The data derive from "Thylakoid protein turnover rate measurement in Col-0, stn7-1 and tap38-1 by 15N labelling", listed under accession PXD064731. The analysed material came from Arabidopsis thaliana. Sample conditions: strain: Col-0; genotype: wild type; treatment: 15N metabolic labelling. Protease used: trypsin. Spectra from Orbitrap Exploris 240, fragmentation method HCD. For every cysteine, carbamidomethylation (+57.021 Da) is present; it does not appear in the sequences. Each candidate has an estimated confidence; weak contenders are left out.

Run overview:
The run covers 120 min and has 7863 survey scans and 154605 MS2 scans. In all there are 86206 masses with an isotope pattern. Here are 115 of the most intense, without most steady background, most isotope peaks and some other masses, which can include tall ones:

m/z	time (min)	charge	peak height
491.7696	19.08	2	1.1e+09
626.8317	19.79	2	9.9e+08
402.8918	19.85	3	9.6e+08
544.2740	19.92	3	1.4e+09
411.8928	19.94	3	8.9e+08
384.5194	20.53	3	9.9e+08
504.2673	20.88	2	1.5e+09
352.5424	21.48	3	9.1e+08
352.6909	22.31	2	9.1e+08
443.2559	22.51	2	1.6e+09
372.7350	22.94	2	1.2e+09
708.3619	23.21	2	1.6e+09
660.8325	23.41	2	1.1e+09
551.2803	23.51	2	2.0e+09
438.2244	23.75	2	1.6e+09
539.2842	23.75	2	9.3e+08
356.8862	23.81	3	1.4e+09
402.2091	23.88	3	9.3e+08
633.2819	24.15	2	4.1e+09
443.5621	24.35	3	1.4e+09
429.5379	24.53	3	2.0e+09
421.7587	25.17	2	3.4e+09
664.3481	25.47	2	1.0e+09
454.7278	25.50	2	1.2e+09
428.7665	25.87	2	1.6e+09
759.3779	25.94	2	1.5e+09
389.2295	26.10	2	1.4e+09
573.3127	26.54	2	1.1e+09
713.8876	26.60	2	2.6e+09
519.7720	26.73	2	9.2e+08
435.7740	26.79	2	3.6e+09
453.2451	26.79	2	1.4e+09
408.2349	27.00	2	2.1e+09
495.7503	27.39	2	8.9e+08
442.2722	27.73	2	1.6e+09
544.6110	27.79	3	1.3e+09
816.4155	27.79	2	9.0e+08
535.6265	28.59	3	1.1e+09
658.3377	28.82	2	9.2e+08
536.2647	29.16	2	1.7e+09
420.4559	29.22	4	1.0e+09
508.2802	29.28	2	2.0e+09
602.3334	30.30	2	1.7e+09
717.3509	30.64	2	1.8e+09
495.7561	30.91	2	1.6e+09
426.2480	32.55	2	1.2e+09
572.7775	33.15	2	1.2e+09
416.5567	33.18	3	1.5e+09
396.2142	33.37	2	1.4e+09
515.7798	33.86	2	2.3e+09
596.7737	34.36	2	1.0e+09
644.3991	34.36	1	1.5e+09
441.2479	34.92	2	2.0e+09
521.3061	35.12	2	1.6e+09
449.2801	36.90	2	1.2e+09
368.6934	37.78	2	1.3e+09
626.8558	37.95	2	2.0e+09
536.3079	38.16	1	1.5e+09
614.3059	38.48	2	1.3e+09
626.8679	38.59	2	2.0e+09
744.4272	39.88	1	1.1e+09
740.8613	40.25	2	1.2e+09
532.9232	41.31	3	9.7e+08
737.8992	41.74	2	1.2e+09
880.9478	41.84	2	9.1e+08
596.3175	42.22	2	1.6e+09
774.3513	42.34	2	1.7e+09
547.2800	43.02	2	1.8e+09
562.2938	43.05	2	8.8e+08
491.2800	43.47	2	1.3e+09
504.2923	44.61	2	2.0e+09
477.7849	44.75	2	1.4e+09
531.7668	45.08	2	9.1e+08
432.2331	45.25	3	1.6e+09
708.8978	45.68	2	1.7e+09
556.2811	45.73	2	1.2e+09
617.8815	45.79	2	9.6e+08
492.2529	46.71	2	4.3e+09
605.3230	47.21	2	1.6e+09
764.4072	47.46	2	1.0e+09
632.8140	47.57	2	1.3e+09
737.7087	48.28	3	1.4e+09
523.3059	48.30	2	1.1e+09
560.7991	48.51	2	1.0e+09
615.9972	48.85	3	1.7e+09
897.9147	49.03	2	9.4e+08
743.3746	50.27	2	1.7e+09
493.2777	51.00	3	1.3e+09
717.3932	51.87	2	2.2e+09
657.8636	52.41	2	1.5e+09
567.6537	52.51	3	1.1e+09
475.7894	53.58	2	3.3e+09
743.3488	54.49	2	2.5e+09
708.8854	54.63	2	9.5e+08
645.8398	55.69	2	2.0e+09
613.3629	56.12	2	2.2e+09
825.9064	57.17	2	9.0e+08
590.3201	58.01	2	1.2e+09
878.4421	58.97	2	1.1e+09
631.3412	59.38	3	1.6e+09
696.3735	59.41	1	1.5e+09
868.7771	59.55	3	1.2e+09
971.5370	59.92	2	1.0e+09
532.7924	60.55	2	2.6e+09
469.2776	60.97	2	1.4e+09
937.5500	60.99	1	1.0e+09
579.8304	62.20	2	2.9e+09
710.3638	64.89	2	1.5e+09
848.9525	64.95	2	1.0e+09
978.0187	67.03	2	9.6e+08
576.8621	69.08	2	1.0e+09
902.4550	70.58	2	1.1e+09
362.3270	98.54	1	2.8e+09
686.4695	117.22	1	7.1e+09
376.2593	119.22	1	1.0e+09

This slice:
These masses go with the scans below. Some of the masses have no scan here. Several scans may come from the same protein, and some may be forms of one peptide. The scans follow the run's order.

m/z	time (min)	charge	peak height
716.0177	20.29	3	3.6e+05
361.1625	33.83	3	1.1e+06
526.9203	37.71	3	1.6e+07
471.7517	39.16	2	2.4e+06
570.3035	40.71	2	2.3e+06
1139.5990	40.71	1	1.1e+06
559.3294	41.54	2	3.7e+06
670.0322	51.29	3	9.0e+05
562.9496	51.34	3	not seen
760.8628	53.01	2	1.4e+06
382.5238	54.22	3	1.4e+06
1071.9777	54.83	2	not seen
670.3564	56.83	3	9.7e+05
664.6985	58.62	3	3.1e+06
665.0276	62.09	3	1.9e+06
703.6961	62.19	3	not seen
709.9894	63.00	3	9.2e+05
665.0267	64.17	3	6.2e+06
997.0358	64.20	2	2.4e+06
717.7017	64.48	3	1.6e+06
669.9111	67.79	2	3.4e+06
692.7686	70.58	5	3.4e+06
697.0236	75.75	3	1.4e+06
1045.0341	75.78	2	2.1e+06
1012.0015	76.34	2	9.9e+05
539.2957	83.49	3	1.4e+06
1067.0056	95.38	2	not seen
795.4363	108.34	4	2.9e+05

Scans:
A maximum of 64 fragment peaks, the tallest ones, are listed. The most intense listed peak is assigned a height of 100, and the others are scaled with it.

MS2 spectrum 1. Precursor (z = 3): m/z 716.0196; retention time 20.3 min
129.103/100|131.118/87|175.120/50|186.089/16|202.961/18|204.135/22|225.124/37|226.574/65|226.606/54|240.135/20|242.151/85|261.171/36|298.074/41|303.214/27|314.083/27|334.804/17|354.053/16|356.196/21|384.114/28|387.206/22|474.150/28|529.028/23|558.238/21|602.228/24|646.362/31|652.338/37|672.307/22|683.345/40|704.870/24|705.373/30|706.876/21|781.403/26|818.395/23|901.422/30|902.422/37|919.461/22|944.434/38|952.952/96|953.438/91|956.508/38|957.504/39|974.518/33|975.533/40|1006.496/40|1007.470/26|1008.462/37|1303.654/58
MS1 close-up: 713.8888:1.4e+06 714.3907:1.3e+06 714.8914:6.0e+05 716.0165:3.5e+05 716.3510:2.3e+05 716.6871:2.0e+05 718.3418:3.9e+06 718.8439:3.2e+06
Leading candidate: LQNDDEKPSISTGDDIDRK - 90%
Protein: RHOMBOID-like protein 9, chloroplastic (RBL9, Q9FFX0)
Assigned peaks: 129.103 = y1-H2O; 225.124 = b2-NH3; 242.151 = b2; 303.214 = y2; 356.196 = b3; 474.150 = internal-NDDE; 646.362 = y5; 652.338 = y12^2; 818.395 = y7; 901.422 = y8-H2O; 902.422 = y8-NH3; 919.461 = y8; 944.434 = y17-NH3^2; 952.952 = y17^2; 1006.496 = y9; 1008.462 = y18-NH3^2; 1303.654 = y12

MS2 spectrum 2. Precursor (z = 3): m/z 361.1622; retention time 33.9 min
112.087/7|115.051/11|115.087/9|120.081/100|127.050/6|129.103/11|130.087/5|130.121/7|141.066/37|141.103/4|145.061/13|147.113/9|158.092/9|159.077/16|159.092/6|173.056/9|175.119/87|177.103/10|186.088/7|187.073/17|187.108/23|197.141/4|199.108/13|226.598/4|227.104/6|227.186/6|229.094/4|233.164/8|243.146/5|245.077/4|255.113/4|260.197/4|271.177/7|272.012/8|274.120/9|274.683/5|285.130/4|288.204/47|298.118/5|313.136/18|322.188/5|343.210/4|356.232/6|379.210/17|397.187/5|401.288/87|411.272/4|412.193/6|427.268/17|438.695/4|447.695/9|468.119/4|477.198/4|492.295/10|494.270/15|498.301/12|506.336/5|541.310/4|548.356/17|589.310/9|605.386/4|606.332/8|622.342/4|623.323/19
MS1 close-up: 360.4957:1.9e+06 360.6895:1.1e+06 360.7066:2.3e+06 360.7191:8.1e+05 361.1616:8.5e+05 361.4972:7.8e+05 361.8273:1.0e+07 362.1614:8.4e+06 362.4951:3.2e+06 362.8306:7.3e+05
Leading candidate: not identified

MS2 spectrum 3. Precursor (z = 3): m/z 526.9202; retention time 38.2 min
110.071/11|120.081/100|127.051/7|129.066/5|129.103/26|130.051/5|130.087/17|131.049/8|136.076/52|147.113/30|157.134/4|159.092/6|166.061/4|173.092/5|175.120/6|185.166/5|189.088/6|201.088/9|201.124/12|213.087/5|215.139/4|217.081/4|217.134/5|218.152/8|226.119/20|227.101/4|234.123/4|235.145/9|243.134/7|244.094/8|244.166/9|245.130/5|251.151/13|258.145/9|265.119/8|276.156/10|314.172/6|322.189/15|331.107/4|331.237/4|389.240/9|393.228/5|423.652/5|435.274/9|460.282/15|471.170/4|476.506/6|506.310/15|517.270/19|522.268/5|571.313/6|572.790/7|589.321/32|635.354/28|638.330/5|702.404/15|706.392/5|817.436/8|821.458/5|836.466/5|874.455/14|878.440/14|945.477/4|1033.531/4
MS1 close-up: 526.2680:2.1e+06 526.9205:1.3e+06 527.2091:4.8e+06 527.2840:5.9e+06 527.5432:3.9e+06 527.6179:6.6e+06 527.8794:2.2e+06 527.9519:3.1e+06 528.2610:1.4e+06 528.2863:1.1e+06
Leading candidate: MESTPPTEAFAELR - 90%
Protein: MATH domain-containing protein (AXX17_At1g63760, A0A178WJC3)
Assigned peaks: 120.081 = F immonium; 175.120 = y1; 314.172 = internal-AEL; 517.270 = y9^2; 635.354 = y5; 706.392 = y6; 817.436 = y7-H2O; 1033.531 = y9
Probable second peptide in the scan: IHALAEAGDIEALEK (3+, m/z 527.28): 147.113 = y1; 251.151 = b2; 276.156 = y2; 322.189 = b3; 389.240 = y3; 435.274 = b4; 460.282 = y4; 506.310 = b5; 589.321 = y5; 702.404 = y6; 874.455 = y8; 878.440 = b9

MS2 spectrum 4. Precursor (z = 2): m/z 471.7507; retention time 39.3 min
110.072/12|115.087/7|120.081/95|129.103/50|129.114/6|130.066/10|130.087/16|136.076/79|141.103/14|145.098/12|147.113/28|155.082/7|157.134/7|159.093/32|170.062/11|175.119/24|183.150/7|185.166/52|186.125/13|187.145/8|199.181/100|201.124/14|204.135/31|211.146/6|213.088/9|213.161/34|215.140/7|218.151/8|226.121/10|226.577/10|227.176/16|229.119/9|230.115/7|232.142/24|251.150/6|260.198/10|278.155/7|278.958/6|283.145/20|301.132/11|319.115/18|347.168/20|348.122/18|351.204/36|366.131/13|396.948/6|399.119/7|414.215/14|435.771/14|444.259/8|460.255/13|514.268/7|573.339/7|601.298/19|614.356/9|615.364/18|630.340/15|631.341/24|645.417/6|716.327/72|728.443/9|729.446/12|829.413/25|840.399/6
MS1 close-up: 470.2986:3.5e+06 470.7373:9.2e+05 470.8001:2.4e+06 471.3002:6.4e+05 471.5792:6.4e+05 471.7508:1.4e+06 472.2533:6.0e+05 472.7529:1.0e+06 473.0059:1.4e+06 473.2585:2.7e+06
Leading candidate: LLDSYFGK - 99%
Protein: RHOMBOID-like protein 9, chloroplastic (RBL9, Q9FFX0)
Assigned peaks: 120.081 = F immonium; 129.103 = y1-H2O; 130.087 = y1-NH3; 136.076 = Y immonium; 147.113 = y1; 186.125 = y2-H2O; 199.181 = a2; 201.124 = internal-LD-CO; 204.135 = y2; 227.176 = b2; 229.119 = internal-LD; 348.122 = internal-DSY-H2O; 351.204 = y3; 366.131 = internal-DSY; 514.268 = y4; 601.298 = y5; 716.327 = y6; 829.413 = y7

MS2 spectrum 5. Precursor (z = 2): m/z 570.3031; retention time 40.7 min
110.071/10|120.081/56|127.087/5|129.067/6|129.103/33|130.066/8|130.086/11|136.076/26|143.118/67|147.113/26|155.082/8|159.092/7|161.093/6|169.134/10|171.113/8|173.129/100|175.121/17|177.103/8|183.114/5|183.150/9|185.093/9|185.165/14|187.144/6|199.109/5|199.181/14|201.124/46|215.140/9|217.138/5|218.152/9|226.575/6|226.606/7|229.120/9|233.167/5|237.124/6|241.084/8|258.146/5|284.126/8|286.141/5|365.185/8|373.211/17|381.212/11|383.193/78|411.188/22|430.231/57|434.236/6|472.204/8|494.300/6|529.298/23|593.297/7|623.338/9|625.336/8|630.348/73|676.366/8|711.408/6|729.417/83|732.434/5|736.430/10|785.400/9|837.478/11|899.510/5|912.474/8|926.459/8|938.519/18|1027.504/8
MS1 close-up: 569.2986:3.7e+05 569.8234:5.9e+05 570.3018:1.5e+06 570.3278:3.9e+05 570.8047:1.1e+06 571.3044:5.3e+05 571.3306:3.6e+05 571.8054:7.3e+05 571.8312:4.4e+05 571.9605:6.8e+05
Leading candidate: (-17.03)-QEGIVTVGPEK - 99%
Protein: RHOMBOID-like protein 9, chloroplastic (RBL9, Q9FFX0)
Assigned peaks: 129.103 = y1-H2O; 130.086 = y1-NH3; 147.113 = y1; 241.084 = b2; 258.146 = y2-H2O; 284.126 = internal-GPE; 373.211 = y3; 383.193 = a4; 411.188 = b4; 430.231 = y4; 529.298 = y5; 593.297 = b6-H2O; 630.348 = y6; 711.408 = y7-H2O; 729.417 = y7
Probable second peptide in the scan: SLTTLEIYAK (2+, m/z 569.82): 201.124 = b2; 218.152 = y2; 381.212 = y3; 494.300 = y4; 623.338 = y5; 736.430 = y6; 837.478 = y7; 938.519 = y8

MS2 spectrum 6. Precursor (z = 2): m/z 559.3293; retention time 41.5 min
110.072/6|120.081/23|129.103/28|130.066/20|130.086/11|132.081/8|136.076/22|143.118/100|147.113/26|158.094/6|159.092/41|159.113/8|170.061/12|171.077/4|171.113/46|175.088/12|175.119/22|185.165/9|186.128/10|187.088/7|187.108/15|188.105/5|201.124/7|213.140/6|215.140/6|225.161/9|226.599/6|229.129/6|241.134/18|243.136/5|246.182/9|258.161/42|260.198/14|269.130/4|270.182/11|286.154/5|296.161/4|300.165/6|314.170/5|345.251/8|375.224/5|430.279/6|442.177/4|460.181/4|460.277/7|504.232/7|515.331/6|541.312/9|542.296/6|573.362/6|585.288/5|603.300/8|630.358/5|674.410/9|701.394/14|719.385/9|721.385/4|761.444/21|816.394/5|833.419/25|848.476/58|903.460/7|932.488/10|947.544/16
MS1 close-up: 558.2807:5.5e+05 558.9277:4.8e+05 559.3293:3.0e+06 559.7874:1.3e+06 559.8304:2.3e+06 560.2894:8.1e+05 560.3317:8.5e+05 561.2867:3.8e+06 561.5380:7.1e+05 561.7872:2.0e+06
Leading candidate: GLVSSTLDVVK - 99%
Protein: RHOMBOID-like protein 9, chloroplastic (RBL9, Q9FFX0)
Assigned peaks: 129.103 = y1-H2O; 130.086 = y1-NH3; 143.118 = a2; 147.113 = y1; 171.113 = b2; 246.182 = y2; 270.182 = b3; 314.170 = internal-DVV; 345.251 = y3; 460.277 = y4; 573.362 = y5; 674.410 = y6; 761.444 = y7; 848.476 = y8; 947.544 = y9

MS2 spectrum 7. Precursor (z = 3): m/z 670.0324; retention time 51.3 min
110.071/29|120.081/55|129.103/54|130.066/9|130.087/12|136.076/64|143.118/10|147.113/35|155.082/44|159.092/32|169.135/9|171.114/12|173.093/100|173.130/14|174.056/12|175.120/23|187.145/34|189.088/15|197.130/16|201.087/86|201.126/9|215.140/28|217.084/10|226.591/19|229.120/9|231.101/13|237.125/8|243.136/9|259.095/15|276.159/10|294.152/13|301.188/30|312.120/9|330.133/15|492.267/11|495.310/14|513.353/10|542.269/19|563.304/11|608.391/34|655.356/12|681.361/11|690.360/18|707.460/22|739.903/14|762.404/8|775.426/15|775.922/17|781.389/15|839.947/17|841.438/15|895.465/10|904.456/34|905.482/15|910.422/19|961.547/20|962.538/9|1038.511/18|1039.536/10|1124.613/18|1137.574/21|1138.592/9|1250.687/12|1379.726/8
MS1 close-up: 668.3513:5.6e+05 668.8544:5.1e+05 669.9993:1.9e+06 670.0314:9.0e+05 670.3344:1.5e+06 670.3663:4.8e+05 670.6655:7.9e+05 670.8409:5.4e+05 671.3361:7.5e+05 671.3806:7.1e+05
Leading candidate: RPAVALVSTNGTWITFM(+15.99)K - 90%
Protein: Protein YCF54, chloroplastic (YCF54, Q9LVM3)
Assigned peaks: 120.081 = F immonium; 129.103 = y1-H2O; 130.087 = y1-NH3; 147.113 = y1; 159.092 = W immonium; 294.152 = y2; 495.310 = b5; 542.269 = y4; 608.391 = b6; 655.356 = y5; 707.460 = b7; 775.426 = b15-H2O^2; 775.922 = b15-NH3^2; 841.438 = y6

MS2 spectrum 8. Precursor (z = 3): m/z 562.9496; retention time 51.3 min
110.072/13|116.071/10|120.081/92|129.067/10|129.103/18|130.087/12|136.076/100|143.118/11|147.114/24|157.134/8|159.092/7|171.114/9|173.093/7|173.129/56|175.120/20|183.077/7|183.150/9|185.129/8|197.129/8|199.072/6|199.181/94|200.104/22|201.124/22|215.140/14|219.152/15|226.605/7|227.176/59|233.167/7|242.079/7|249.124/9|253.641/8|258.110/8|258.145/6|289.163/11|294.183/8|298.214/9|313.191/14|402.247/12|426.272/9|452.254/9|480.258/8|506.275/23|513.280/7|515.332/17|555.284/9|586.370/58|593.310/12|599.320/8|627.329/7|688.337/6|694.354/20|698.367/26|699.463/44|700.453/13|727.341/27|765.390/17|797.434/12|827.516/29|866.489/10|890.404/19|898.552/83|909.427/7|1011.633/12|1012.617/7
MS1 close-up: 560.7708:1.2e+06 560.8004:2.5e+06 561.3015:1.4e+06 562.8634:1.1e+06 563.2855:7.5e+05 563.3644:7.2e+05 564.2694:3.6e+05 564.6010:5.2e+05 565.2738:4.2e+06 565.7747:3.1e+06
Leading candidate: AGTHIFAVYGDNFFK - 99%
Protein: Chaperone protein dnaJ 15 (ATJ15, Q9ZSY2)
Assigned peaks: 110.072 = H immonium; 120.081 = F immonium; 129.067 = b2; 129.103 = y1-H2O; 130.087 = y1-NH3; 136.076 = Y immonium; 147.114 = y1; 294.183 = y2; 480.258 = b5; 627.329 = b6; 688.337 = b13-H2O^2; 698.367 = b7; 727.341 = y6; 797.434 = b8; 890.404 = y7
Probable second peptide in the scan: ILAQIALLNR (2+, m/z 562.86): 175.120 = y1; 227.176 = b2; 289.163 = y2; 298.214 = b3; 402.247 = y3; 426.272 = b4; 515.332 = y4; 586.370 = y5; 827.516 = y7; 898.552 = y8; 1011.633 = y9

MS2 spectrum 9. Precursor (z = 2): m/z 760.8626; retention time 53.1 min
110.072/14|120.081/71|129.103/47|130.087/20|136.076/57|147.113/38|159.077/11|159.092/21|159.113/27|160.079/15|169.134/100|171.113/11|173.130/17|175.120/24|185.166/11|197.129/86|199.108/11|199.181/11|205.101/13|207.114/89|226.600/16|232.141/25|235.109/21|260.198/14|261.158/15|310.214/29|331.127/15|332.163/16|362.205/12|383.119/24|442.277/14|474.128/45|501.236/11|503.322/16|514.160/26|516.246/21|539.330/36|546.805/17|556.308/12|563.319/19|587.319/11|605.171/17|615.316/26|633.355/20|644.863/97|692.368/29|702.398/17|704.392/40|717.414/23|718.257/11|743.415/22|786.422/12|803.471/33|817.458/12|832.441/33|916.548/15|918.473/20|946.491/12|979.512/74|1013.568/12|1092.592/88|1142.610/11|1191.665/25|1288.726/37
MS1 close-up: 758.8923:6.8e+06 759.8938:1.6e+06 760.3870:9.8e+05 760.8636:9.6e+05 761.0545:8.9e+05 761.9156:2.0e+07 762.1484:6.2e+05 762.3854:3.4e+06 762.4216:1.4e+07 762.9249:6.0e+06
Leading candidate: (-17.03)-QSDCMIVAGTLTNK - 99%
Protein: NADH dehydrogenase [ubiquinone] iron-sulfur protein 7, mitochondrial (At5g11770, Q42577)
Assigned peaks: 129.103 = y1-H2O; 130.087 = y1-NH3; 147.113 = y1; 261.158 = y2; 362.205 = y3; 474.128 = b4; 605.171 = b5; 633.355 = y6; 704.392 = y7; 718.257 = b6; 803.471 = y8; 916.548 = y9
Probable second peptide in the scan: MTPTKPMVVETFSEYPPLGR (3+, m/z 760.72): 175.120 = y1; 232.141 = y2; 442.277 = y4; 539.330 = y5; 702.398 = y6; 918.473 = y8

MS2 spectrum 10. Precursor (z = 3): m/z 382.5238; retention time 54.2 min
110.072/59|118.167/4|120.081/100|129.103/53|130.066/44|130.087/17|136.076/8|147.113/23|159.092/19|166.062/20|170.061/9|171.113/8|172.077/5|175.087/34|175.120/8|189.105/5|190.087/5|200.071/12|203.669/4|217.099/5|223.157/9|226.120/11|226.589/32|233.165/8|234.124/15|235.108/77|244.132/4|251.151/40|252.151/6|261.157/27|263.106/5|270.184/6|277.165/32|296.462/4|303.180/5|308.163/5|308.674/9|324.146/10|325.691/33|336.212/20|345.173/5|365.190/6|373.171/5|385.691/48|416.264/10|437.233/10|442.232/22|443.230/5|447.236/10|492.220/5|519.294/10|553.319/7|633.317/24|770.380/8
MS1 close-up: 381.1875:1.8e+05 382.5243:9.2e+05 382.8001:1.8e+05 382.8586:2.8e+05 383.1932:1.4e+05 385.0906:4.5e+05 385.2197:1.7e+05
Leading candidate: DFLHWWNK - 99%
Protein: NADH dehydrogenase [ubiquinone] iron-sulfur protein 7, mitochondrial (At5g11770, Q42577)
Assigned peaks: 110.072 = H immonium; 120.081 = F immonium; 129.103 = y1-H2O; 130.087 = y1-NH3; 147.113 = y1; 159.092 = W immonium; 223.157 = internal-LH-CO; 235.108 = a2; 244.132 = y2-NH3; 251.151 = internal-LH; 261.157 = y2; 263.106 = b2; 324.146 = internal-HW; 385.691 = y5^2; 437.233 = internal-LHW; 442.232 = y6^2; 447.236 = y3; 633.317 = y4; 770.380 = y5

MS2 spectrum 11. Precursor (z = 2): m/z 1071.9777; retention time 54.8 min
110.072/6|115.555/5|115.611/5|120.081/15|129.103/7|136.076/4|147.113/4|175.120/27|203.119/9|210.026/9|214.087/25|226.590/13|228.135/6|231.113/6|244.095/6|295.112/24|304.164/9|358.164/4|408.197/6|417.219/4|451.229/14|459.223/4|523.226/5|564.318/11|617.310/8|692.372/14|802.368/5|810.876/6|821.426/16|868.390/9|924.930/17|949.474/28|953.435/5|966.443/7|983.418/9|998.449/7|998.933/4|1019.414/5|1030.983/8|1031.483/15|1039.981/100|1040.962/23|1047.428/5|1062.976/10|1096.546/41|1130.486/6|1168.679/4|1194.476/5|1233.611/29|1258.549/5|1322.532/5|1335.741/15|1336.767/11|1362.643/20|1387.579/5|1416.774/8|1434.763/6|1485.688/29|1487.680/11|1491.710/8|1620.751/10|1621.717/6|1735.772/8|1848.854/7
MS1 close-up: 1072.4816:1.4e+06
Leading candidate: FM(+15.99)LDEEEHFQEQLFER - 99%
Protein: Protein YCF54, chloroplastic (YCF54, Q9LVM3)
Assigned peaks: 110.072 = H immonium; 120.081 = F immonium; 175.120 = y1; 231.113 = b2-CH4SO; 295.112 = b2; 304.164 = y2; 358.164 = internal-LDE; 408.197 = b3; 451.229 = y3; 523.226 = b4; 564.318 = y4; 617.310 = y9^2; 692.372 = y5; 802.368 = y12-NH3^2; 810.876 = y12^2; 821.426 = y6; 868.390 = y13^2; 924.930 = y14^2; 949.474 = y7; 966.443 = y15-CH4SO^2; 983.418 = b8-CH4SO; 998.449 = y15^2; 1039.981 = precursor-CH4SO^2; 1047.428 = b8; 1062.976 = precursor-H2O^2; 1096.546 = y8; 1130.486 = b9-CH4SO; 1194.476 = b9; 1233.611 = y9; 1258.549 = b10-CH4SO; 1322.532 = b10; 1362.643 = y10; 1491.710 = y11; 1620.751 = y12; 1735.772 = y13; 1848.854 = y14

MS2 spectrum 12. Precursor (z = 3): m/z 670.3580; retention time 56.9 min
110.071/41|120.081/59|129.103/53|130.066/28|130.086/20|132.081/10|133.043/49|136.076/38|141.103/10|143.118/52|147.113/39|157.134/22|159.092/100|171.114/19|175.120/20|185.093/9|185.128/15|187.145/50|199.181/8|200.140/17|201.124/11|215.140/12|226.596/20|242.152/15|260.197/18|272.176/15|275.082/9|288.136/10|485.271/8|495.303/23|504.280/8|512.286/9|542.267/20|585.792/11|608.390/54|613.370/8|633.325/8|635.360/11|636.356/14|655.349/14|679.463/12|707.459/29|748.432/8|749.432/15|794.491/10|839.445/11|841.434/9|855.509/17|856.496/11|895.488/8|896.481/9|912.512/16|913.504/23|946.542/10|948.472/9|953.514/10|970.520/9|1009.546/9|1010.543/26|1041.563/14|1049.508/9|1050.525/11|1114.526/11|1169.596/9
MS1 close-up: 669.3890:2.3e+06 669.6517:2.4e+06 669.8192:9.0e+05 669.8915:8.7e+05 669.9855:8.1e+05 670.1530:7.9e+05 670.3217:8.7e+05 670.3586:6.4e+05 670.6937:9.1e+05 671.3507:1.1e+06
Compared with scan 7, the neutral mass is about 0.98 Da heavier. Shared peaks include that scan's b5, b6, b7, y1, y4, y5 and y6.
Leading candidate: RPAVALVSTN(+0.98)GTWITFM(+15.99)K - 95%
Protein: Protein YCF54, chloroplastic (YCF54, Q9LVM3)
Assigned peaks: 120.081 = F immonium; 129.103 = y1-H2O; 130.086 = y1-NH3; 147.113 = y1; 159.092 = W immonium; 242.152 = internal-AVA; 495.303 = b5; 542.267 = y4; 608.390 = b6; 655.349 = y5; 679.463 = a7; 707.459 = b7; 794.491 = b8; 841.434 = y6; 1050.525 = y9-CH4SO; 1114.526 = y9

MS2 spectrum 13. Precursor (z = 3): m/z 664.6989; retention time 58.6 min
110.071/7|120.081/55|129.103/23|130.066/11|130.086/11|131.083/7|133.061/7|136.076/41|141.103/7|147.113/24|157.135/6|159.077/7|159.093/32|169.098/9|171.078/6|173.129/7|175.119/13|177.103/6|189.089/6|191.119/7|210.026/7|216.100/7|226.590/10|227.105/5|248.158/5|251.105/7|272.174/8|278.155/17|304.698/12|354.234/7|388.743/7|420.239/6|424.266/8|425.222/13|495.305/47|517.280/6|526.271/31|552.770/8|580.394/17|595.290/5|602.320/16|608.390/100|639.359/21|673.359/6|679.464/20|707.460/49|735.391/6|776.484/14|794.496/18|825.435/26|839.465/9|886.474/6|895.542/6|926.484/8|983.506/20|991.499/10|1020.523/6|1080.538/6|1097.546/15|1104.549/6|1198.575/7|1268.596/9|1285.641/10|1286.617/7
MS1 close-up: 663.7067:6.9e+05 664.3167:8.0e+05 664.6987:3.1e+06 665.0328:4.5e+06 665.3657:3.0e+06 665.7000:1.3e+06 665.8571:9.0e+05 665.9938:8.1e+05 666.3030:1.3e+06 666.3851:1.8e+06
Against scan 7, the neutral mass is about 16.00 Da lighter. Recurring here: that scan's b5, b6, b7 and y1. Moved by the same mass: scan 7's y2 to 278.155, y4 to 526.271, y5 to 639.359, y6 to 825.435.
Leading candidate: RPAVALVSTNGTWITFMK - 99%
Protein: Protein YCF54, chloroplastic (YCF54, Q9LVM3)
Assigned peaks: 120.081 = F immonium; 129.103 = y1-H2O; 130.086 = y1-NH3; 131.083 = internal-GT-CO; 141.103 = internal-PA-CO; 147.113 = y1; 159.077 = internal-GT; 159.093 = W immonium; 169.098 = internal-PA; 171.078 = internal-ST-H2O; 189.089 = internal-ST; 216.100 = internal-TN; 248.158 = b5^2; 278.155 = y2; 304.698 = b6^2; 354.234 = b7^2; 388.743 = b8-H2O^2; 424.266 = b4; 425.222 = y3; 495.305 = b5; 526.271 = y4; 580.394 = a6; 608.390 = b6; 639.359 = y5; 679.464 = a7; 707.460 = b7; 776.484 = b8-H2O; 794.496 = b8; 825.435 = y6; 895.542 = b9; 926.484 = y7; 983.506 = y8; 1080.538 = y9-NH3; 1097.546 = y9; 1198.575 = y10; 1268.596 = y11-NH3; 1285.641 = y11

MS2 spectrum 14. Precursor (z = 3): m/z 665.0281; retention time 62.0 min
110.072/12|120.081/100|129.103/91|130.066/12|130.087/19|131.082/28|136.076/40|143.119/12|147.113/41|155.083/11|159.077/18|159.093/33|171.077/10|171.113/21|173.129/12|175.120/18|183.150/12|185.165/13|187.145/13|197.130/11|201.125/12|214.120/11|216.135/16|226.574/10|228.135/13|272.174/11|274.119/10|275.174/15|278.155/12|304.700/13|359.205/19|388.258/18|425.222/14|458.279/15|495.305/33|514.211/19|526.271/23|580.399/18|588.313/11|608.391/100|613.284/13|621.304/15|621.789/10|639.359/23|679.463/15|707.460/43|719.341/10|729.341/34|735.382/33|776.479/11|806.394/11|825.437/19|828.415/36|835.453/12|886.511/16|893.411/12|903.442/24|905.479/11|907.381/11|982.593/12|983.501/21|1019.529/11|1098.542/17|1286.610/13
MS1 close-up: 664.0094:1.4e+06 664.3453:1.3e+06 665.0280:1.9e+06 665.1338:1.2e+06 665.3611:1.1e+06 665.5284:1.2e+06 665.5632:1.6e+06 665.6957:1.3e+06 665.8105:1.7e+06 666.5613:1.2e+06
Compared with scan 13, this peptide measures about 0.99 Da heavier. Shared peaks include scan 13's b7, y1, y2, y3, y4, y5, y6 and y8. Shifted by that mass: scan 13's y9 to 1098.542, y11 to 1286.610.
Leading candidate: RPAVALVSTN(+0.98)GTWITFMK - 99%
Protein: Protein YCF54, chloroplastic (YCF54, Q9LVM3)
Assigned peaks: 120.081 = F immonium; 129.103 = y1-H2O; 130.087 = y1-NH3; 147.113 = y1; 159.093 = W immonium; 278.155 = y2; 304.700 = b6^2; 425.222 = y3; 495.305 = b5; 526.271 = y4; 580.399 = a6; 608.391 = b6; 639.359 = y5; 679.463 = a7; 707.460 = b7; 776.479 = b8-H2O; 825.437 = y6; 983.501 = y8; 1098.542 = y9; 1286.610 = y11

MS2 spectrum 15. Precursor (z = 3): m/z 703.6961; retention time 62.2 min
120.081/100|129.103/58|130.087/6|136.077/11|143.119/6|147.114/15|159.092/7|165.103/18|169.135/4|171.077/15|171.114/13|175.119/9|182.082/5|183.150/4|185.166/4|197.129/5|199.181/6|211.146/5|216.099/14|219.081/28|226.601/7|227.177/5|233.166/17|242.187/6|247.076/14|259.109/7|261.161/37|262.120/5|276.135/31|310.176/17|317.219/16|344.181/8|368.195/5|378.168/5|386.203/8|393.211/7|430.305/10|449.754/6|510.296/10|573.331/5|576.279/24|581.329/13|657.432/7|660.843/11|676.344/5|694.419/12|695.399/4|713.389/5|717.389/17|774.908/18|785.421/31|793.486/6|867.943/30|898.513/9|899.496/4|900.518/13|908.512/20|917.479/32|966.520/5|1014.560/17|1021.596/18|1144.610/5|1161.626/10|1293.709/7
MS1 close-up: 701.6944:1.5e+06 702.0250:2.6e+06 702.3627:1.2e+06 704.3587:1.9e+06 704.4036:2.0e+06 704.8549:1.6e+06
Leading candidate: FQVWDLGGQTSIRPYWR - 90%
Protein: ADP-ribosylation factor 3 (ARF3, P40940)
Assigned peaks: 120.081 = F immonium; 136.077 = Y immonium; 159.092 = W immonium; 175.119 = y1; 259.109 = b2-NH3; 276.135 = b2; 660.843 = y11^2; 717.389 = y12^2; 774.908 = y13^2; 867.943 = y14^2; 917.479 = y15^2

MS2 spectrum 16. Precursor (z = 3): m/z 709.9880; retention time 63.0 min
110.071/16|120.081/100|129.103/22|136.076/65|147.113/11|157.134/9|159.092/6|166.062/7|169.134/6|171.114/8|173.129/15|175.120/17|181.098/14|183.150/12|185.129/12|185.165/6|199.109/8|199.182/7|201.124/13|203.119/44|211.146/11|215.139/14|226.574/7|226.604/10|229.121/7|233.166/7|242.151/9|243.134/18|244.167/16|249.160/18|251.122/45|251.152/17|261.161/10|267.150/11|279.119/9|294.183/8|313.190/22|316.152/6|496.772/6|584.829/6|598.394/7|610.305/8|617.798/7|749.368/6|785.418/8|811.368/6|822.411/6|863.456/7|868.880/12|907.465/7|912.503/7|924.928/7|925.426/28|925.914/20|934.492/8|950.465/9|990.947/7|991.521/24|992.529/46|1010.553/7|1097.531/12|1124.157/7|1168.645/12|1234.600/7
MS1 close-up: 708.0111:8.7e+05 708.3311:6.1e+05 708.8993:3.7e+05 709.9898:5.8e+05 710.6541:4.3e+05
Leading candidate: FMLDEEEHFQEQ(+0.98)LFER - 90%
Protein: Protein YCF54, chloroplastic (YCF54, Q9LVM3)
Assigned peaks: 110.071 = H immonium; 120.081 = F immonium; 175.120 = y1; 251.122 = a2; 279.119 = b2; 617.798 = y9^2; 811.368 = y12^2; 822.411 = y6; 868.880 = y13^2; 925.426 = y14^2; 950.465 = y7; 990.947 = y15^2; 1097.531 = y8; 1234.600 = y9

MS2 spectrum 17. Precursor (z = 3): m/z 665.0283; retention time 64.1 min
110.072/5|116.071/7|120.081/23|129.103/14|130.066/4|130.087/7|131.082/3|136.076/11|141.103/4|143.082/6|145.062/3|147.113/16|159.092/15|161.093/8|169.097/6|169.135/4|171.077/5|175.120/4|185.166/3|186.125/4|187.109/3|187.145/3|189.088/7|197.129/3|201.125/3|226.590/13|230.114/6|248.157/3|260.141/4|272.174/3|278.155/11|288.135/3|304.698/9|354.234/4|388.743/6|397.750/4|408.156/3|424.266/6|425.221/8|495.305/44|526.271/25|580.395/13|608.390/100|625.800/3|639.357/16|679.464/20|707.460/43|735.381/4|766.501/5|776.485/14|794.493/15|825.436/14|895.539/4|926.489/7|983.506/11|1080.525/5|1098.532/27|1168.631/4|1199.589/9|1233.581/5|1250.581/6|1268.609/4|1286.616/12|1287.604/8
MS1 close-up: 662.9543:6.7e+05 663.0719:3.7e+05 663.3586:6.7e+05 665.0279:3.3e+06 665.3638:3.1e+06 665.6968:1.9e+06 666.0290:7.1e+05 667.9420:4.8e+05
Same precursor as scan 14, but 2 min later. Shared peaks include scan 14's y2, y3, y4, y5, y6, y8, y9 and y11.
Leading candidate: RPAVALVSTN(+0.98)GTWITFMK - 99%
Protein: Protein YCF54, chloroplastic (YCF54, Q9LVM3)
Assigned peaks: 120.081 = F immonium; 129.103 = y1-H2O; 130.087 = y1-NH3; 141.103 = internal-PA-CO; 147.113 = y1; 159.092 = W immonium; 161.093 = internal-ST-CO; 169.097 = internal-PA; 171.077 = internal-ST-H2O; 187.109 = internal-VS; 189.088 = internal-ST; 248.157 = b5^2; 260.141 = internal-TW-CO; 278.155 = y2; 288.135 = internal-TW; 304.698 = b6^2; 354.234 = b7^2; 388.743 = b8-H2O^2; 397.750 = b8^2; 424.266 = b4; 425.221 = y3; 495.305 = b5; 526.271 = y4; 580.395 = a6; 608.390 = b6; 639.357 = y5; 679.464 = a7; 707.460 = b7; 766.501 = a8; 776.485 = b8-H2O; 794.493 = b8; 825.436 = y6; 895.539 = b9; 926.489 = y7; 983.506 = y8; 1080.525 = y9-H2O; 1098.532 = y9; 1168.631 = b12; 1199.589 = y10; 1268.609 = y11-H2O; 1286.616 = y11

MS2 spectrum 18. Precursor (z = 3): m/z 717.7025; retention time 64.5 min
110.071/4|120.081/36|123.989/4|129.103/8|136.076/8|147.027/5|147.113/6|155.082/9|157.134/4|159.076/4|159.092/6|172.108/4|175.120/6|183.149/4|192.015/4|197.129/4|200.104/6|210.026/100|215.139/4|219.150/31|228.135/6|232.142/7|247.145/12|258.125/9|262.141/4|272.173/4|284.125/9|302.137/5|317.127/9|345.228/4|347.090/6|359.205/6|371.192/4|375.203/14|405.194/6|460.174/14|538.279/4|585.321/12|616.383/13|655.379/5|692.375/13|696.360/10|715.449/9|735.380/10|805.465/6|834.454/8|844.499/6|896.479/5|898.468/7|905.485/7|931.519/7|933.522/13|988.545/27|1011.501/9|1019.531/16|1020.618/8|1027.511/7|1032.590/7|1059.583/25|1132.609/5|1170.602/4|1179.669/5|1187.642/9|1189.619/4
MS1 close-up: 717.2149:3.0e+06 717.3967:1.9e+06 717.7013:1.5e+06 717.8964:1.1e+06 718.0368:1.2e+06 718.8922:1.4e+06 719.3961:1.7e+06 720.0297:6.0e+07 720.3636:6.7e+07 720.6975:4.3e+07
Leading candidate: KAELNVNEELDSLSAYLDK - 90%
Protein: RHOMBOID-like protein 9, chloroplastic (RBL9, Q9FFX0)
Assigned peaks: 129.103 = y1-H2O; 136.076 = Y immonium; 147.113 = y1; 262.141 = y2; 655.379 = b6; 696.360 = y6; 896.479 = y8; 898.468 = b8; 1011.501 = y9; 1027.511 = b9
Probable second peptide in the scan: FVQAGSEVSALLGR (2+, m/z 717.39): 175.120 = y1; 232.142 = y2; 247.145 = b2; 345.228 = y3; 375.203 = b3; 616.383 = y6; 715.449 = y7; 931.519 = y9; 988.545 = y10; 1059.583 = y11; 1187.642 = y12

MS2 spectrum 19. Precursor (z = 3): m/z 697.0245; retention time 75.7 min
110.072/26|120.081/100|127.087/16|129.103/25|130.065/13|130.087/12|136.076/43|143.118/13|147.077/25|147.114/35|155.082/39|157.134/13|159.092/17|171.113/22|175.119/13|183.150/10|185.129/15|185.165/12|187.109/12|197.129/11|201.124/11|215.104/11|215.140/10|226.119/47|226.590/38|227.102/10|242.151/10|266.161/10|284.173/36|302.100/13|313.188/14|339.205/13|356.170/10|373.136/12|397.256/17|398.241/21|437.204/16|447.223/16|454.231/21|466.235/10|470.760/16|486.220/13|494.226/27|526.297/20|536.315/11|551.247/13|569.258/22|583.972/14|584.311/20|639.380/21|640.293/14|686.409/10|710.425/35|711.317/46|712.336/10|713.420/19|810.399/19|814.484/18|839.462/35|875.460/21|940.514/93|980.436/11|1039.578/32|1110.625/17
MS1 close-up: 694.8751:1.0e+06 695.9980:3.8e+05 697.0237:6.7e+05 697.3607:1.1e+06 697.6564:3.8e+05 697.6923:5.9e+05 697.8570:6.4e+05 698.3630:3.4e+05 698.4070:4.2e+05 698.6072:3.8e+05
Leading candidate: (-17.03)-QDLPGALDDAAVTEALELHK - 99%
Protein: ADP-ribosylation factor 3 (ARF3, P40940)
Assigned peaks: 110.072 = H immonium; 129.103 = y1-H2O; 130.087 = y1-NH3; 147.114 = y1; 226.119 = internal-PGA; 242.151 = internal-GAL; 266.161 = y2-H2O; 284.173 = y2; 302.100 = internal-DDA; 339.205 = internal-LPGA; 373.136 = internal-DDAA; 397.256 = y3; 437.204 = b4; 454.231 = internal-PGALD; 470.760 = y8^2; 494.226 = b5; 526.297 = y4; 569.258 = internal-PGALDD; 583.972 = y17^3; 584.311 = y17^3+i; 639.380 = y5; 710.425 = y6; 839.462 = y7; 875.460 = y17^2; 940.514 = y8; 1039.578 = y9; 1110.625 = y10

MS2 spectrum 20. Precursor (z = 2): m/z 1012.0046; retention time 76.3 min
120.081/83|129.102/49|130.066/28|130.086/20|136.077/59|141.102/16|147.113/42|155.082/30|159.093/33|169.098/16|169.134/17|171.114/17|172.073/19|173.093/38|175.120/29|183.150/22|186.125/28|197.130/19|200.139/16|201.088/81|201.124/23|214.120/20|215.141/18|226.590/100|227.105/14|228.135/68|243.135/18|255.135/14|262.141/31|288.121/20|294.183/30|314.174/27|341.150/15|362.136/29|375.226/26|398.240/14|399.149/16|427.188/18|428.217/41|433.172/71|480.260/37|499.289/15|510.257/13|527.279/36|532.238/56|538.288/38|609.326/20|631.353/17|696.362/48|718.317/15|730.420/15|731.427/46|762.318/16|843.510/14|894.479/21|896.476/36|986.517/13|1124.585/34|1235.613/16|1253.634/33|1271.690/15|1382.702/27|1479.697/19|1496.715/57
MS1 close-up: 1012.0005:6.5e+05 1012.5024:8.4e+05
Against scan 18, the neutral mass is about 128.09 Da lighter. Shared peaks include that scan's y1, y2, y6 and y8. Shifted by that mass: that scan's b6 to 527.279 (b5 here).
Leading candidate: AELNVNEELDSLSAYLDK - 99%
Protein: RHOMBOID-like protein 9, chloroplastic (RBL9, Q9FFX0)
Assigned peaks: 129.102 = y1-H2O; 130.086 = y1-NH3; 136.077 = Y immonium; 147.113 = y1; 173.093 = a2; 201.088 = b2; 262.141 = y2; 314.174 = b3; 375.226 = y3; 428.217 = b4; 499.289 = a5; 510.257 = b5-NH3; 527.279 = b5; 538.288 = y4; 609.326 = y5; 696.362 = y6; 896.476 = y8; 1124.585 = y10; 1235.613 = y11-H2O; 1253.634 = y11; 1479.697 = y13-NH3; 1496.715 = y13

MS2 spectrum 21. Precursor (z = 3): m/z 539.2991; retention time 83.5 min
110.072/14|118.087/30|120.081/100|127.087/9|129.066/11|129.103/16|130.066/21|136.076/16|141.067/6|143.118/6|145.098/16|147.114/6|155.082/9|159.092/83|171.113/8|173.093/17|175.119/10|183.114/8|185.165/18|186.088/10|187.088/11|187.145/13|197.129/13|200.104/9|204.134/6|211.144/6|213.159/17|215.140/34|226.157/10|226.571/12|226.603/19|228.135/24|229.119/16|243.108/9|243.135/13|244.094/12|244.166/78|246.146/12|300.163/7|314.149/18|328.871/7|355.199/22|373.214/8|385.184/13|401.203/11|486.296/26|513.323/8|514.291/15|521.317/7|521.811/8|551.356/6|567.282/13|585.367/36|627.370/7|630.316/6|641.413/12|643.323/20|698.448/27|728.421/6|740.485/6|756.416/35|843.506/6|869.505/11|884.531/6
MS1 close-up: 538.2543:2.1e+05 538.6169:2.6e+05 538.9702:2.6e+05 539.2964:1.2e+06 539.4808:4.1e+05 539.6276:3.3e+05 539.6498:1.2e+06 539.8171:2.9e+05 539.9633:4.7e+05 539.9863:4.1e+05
Leading candidate: ELVQDFWLVIEPK - 99%
Protein: Protein YCF54, chloroplastic (YCF54, Q9LVM3)
Assigned peaks: 120.081 = F immonium; 129.103 = y1-H2O; 147.114 = y1; 159.092 = W immonium; 185.165 = internal-LV-CO; 213.159 = internal-LV; 215.140 = a2; 226.157 = y2-H2O; 228.135 = internal-VQ; 243.135 = b2; 244.094 = internal-QD; 244.166 = y2; 355.199 = y3-H2O; 373.214 = y3; 486.296 = y4; 567.282 = b5-H2O; 585.367 = y5; 698.448 = y6; 884.531 = y7

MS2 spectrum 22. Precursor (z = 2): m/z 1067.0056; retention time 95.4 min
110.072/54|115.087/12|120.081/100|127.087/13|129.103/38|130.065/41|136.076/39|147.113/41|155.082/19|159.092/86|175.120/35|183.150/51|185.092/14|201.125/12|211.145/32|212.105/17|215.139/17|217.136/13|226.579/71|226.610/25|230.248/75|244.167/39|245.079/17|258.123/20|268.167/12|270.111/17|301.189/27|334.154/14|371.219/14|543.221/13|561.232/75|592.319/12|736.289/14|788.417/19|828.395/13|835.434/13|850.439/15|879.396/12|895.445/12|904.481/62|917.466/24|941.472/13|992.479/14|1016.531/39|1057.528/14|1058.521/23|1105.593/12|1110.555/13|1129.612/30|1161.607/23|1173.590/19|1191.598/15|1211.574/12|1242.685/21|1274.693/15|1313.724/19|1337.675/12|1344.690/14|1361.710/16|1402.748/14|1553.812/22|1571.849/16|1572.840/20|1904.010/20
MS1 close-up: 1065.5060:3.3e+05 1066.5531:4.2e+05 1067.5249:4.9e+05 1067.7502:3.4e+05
Leading candidate: EDVTDEMALLVEGLDIGGEK - 90%
Protein: Monosaccharide-sensing protein 1 (MSSP1, Q96290)
Assigned peaks: 129.103 = y1-H2O; 147.113 = y1; 245.079 = b2; 788.417 = y8; 895.445 = y17^2; 917.466 = y9; 1016.531 = y10; 1058.521 = precursor-NH3^2; 1129.612 = y11; 1242.685 = y12; 1313.724 = y13

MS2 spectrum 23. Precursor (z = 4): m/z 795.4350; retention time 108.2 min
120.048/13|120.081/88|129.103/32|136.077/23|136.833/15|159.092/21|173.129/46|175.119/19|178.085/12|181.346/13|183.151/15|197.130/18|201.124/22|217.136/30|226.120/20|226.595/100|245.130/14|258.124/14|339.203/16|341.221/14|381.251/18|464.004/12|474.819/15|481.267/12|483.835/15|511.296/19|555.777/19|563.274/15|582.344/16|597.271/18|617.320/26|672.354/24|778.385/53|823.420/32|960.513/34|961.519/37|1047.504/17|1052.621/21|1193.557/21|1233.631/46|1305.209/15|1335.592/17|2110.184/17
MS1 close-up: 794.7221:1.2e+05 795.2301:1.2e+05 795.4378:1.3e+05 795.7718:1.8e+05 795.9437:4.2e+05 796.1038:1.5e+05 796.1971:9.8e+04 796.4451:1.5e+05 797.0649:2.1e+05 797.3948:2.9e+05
Leading candidate: unidentified

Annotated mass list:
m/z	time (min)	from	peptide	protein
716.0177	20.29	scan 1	LQNDDEKPSISTGDDIDRK	RBL9
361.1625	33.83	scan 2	unknown	-
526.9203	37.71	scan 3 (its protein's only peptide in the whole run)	MESTPPTEAFAELR	MATH domain-containing protein (A0A178WJC3) (rests on one peptide)
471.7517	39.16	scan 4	LLDSYFGK	RBL9
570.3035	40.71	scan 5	(-17.03)-QEGIVTVGPEK	RBL9
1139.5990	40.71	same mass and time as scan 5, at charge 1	(-17.03)-QEGIVTVGPEK	RBL9
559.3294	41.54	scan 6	GLVSSTLDVVK	RBL9
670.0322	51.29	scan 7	RPAVALVSTNGTWITFM(+15.99)K	YCF54
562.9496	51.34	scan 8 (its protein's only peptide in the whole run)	AGTHIFAVYGDNFFK	ATJ15 (rests on one peptide)
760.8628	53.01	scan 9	(-17.03)-QSDCMIVAGTLTNK	At5g11770
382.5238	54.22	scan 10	DFLHWWNK	At5g11770
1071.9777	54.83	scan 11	FM(+15.99)LDEEEHFQEQLFER	YCF54
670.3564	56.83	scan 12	RPAVALVSTN(+0.98)GTWITFM(+15.99)K	YCF54
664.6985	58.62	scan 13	RPAVALVSTNGTWITFMK	YCF54
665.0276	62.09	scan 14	RPAVALVSTN(+0.98)GTWITFMK	YCF54
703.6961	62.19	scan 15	FQVWDLGGQTSIRPYWR	ARF3
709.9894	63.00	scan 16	FMLDEEEHFQEQ(+0.98)LFER	YCF54
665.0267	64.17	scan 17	RPAVALVSTN(+0.98)GTWITFMK	YCF54
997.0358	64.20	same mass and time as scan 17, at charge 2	RPAVALVSTN(+0.98)GTWITFMK	YCF54
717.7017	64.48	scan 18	KAELNVNEELDSLSAYLDK	RBL9
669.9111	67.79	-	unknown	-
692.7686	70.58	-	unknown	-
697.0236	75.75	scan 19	(-17.03)-QDLPGALDDAAVTEALELHK	ARF3
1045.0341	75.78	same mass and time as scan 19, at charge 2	(-17.03)-QDLPGALDDAAVTEALELHK	ARF3
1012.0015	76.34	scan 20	AELNVNEELDSLSAYLDK	RBL9
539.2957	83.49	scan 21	ELVQDFWLVIEPK	YCF54
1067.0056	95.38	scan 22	EDVTDEMALLVEGLDIGGEK	MSSP1
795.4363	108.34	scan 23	unknown	-

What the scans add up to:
- Scans 1, 4, 5, 6, 18 and 20: 6 peptides of RHOMBOID-like protein 9, chloroplastic (RBL9, Q9FFX0). These scans cover residues 82-126, 135-145 and 379-389 of its 434 residues.
- Scans 7, 11, 12, 13, 14, 16, 17 and 21: 3 peptides of Protein YCF54, chloroplastic (YCF54, Q9LVM3). These scans cover residues 85-100, 108-120 and 134-151 of its 211 residues.
- Scans 9 and 10: 2 peptides of NADH dehydrogenase [ubiquinone] iron-sulfur protein 7, mitochondrial (At5g11770, Q42577). These scans cover residues 121-134 and 211-218 of its 218 residues.
- Scans 15 and 19: 2 peptides of ADP-ribosylation factor 3 (ARF3, P40940). These scans cover residues 63-79 and 128-147 of its 182 residues.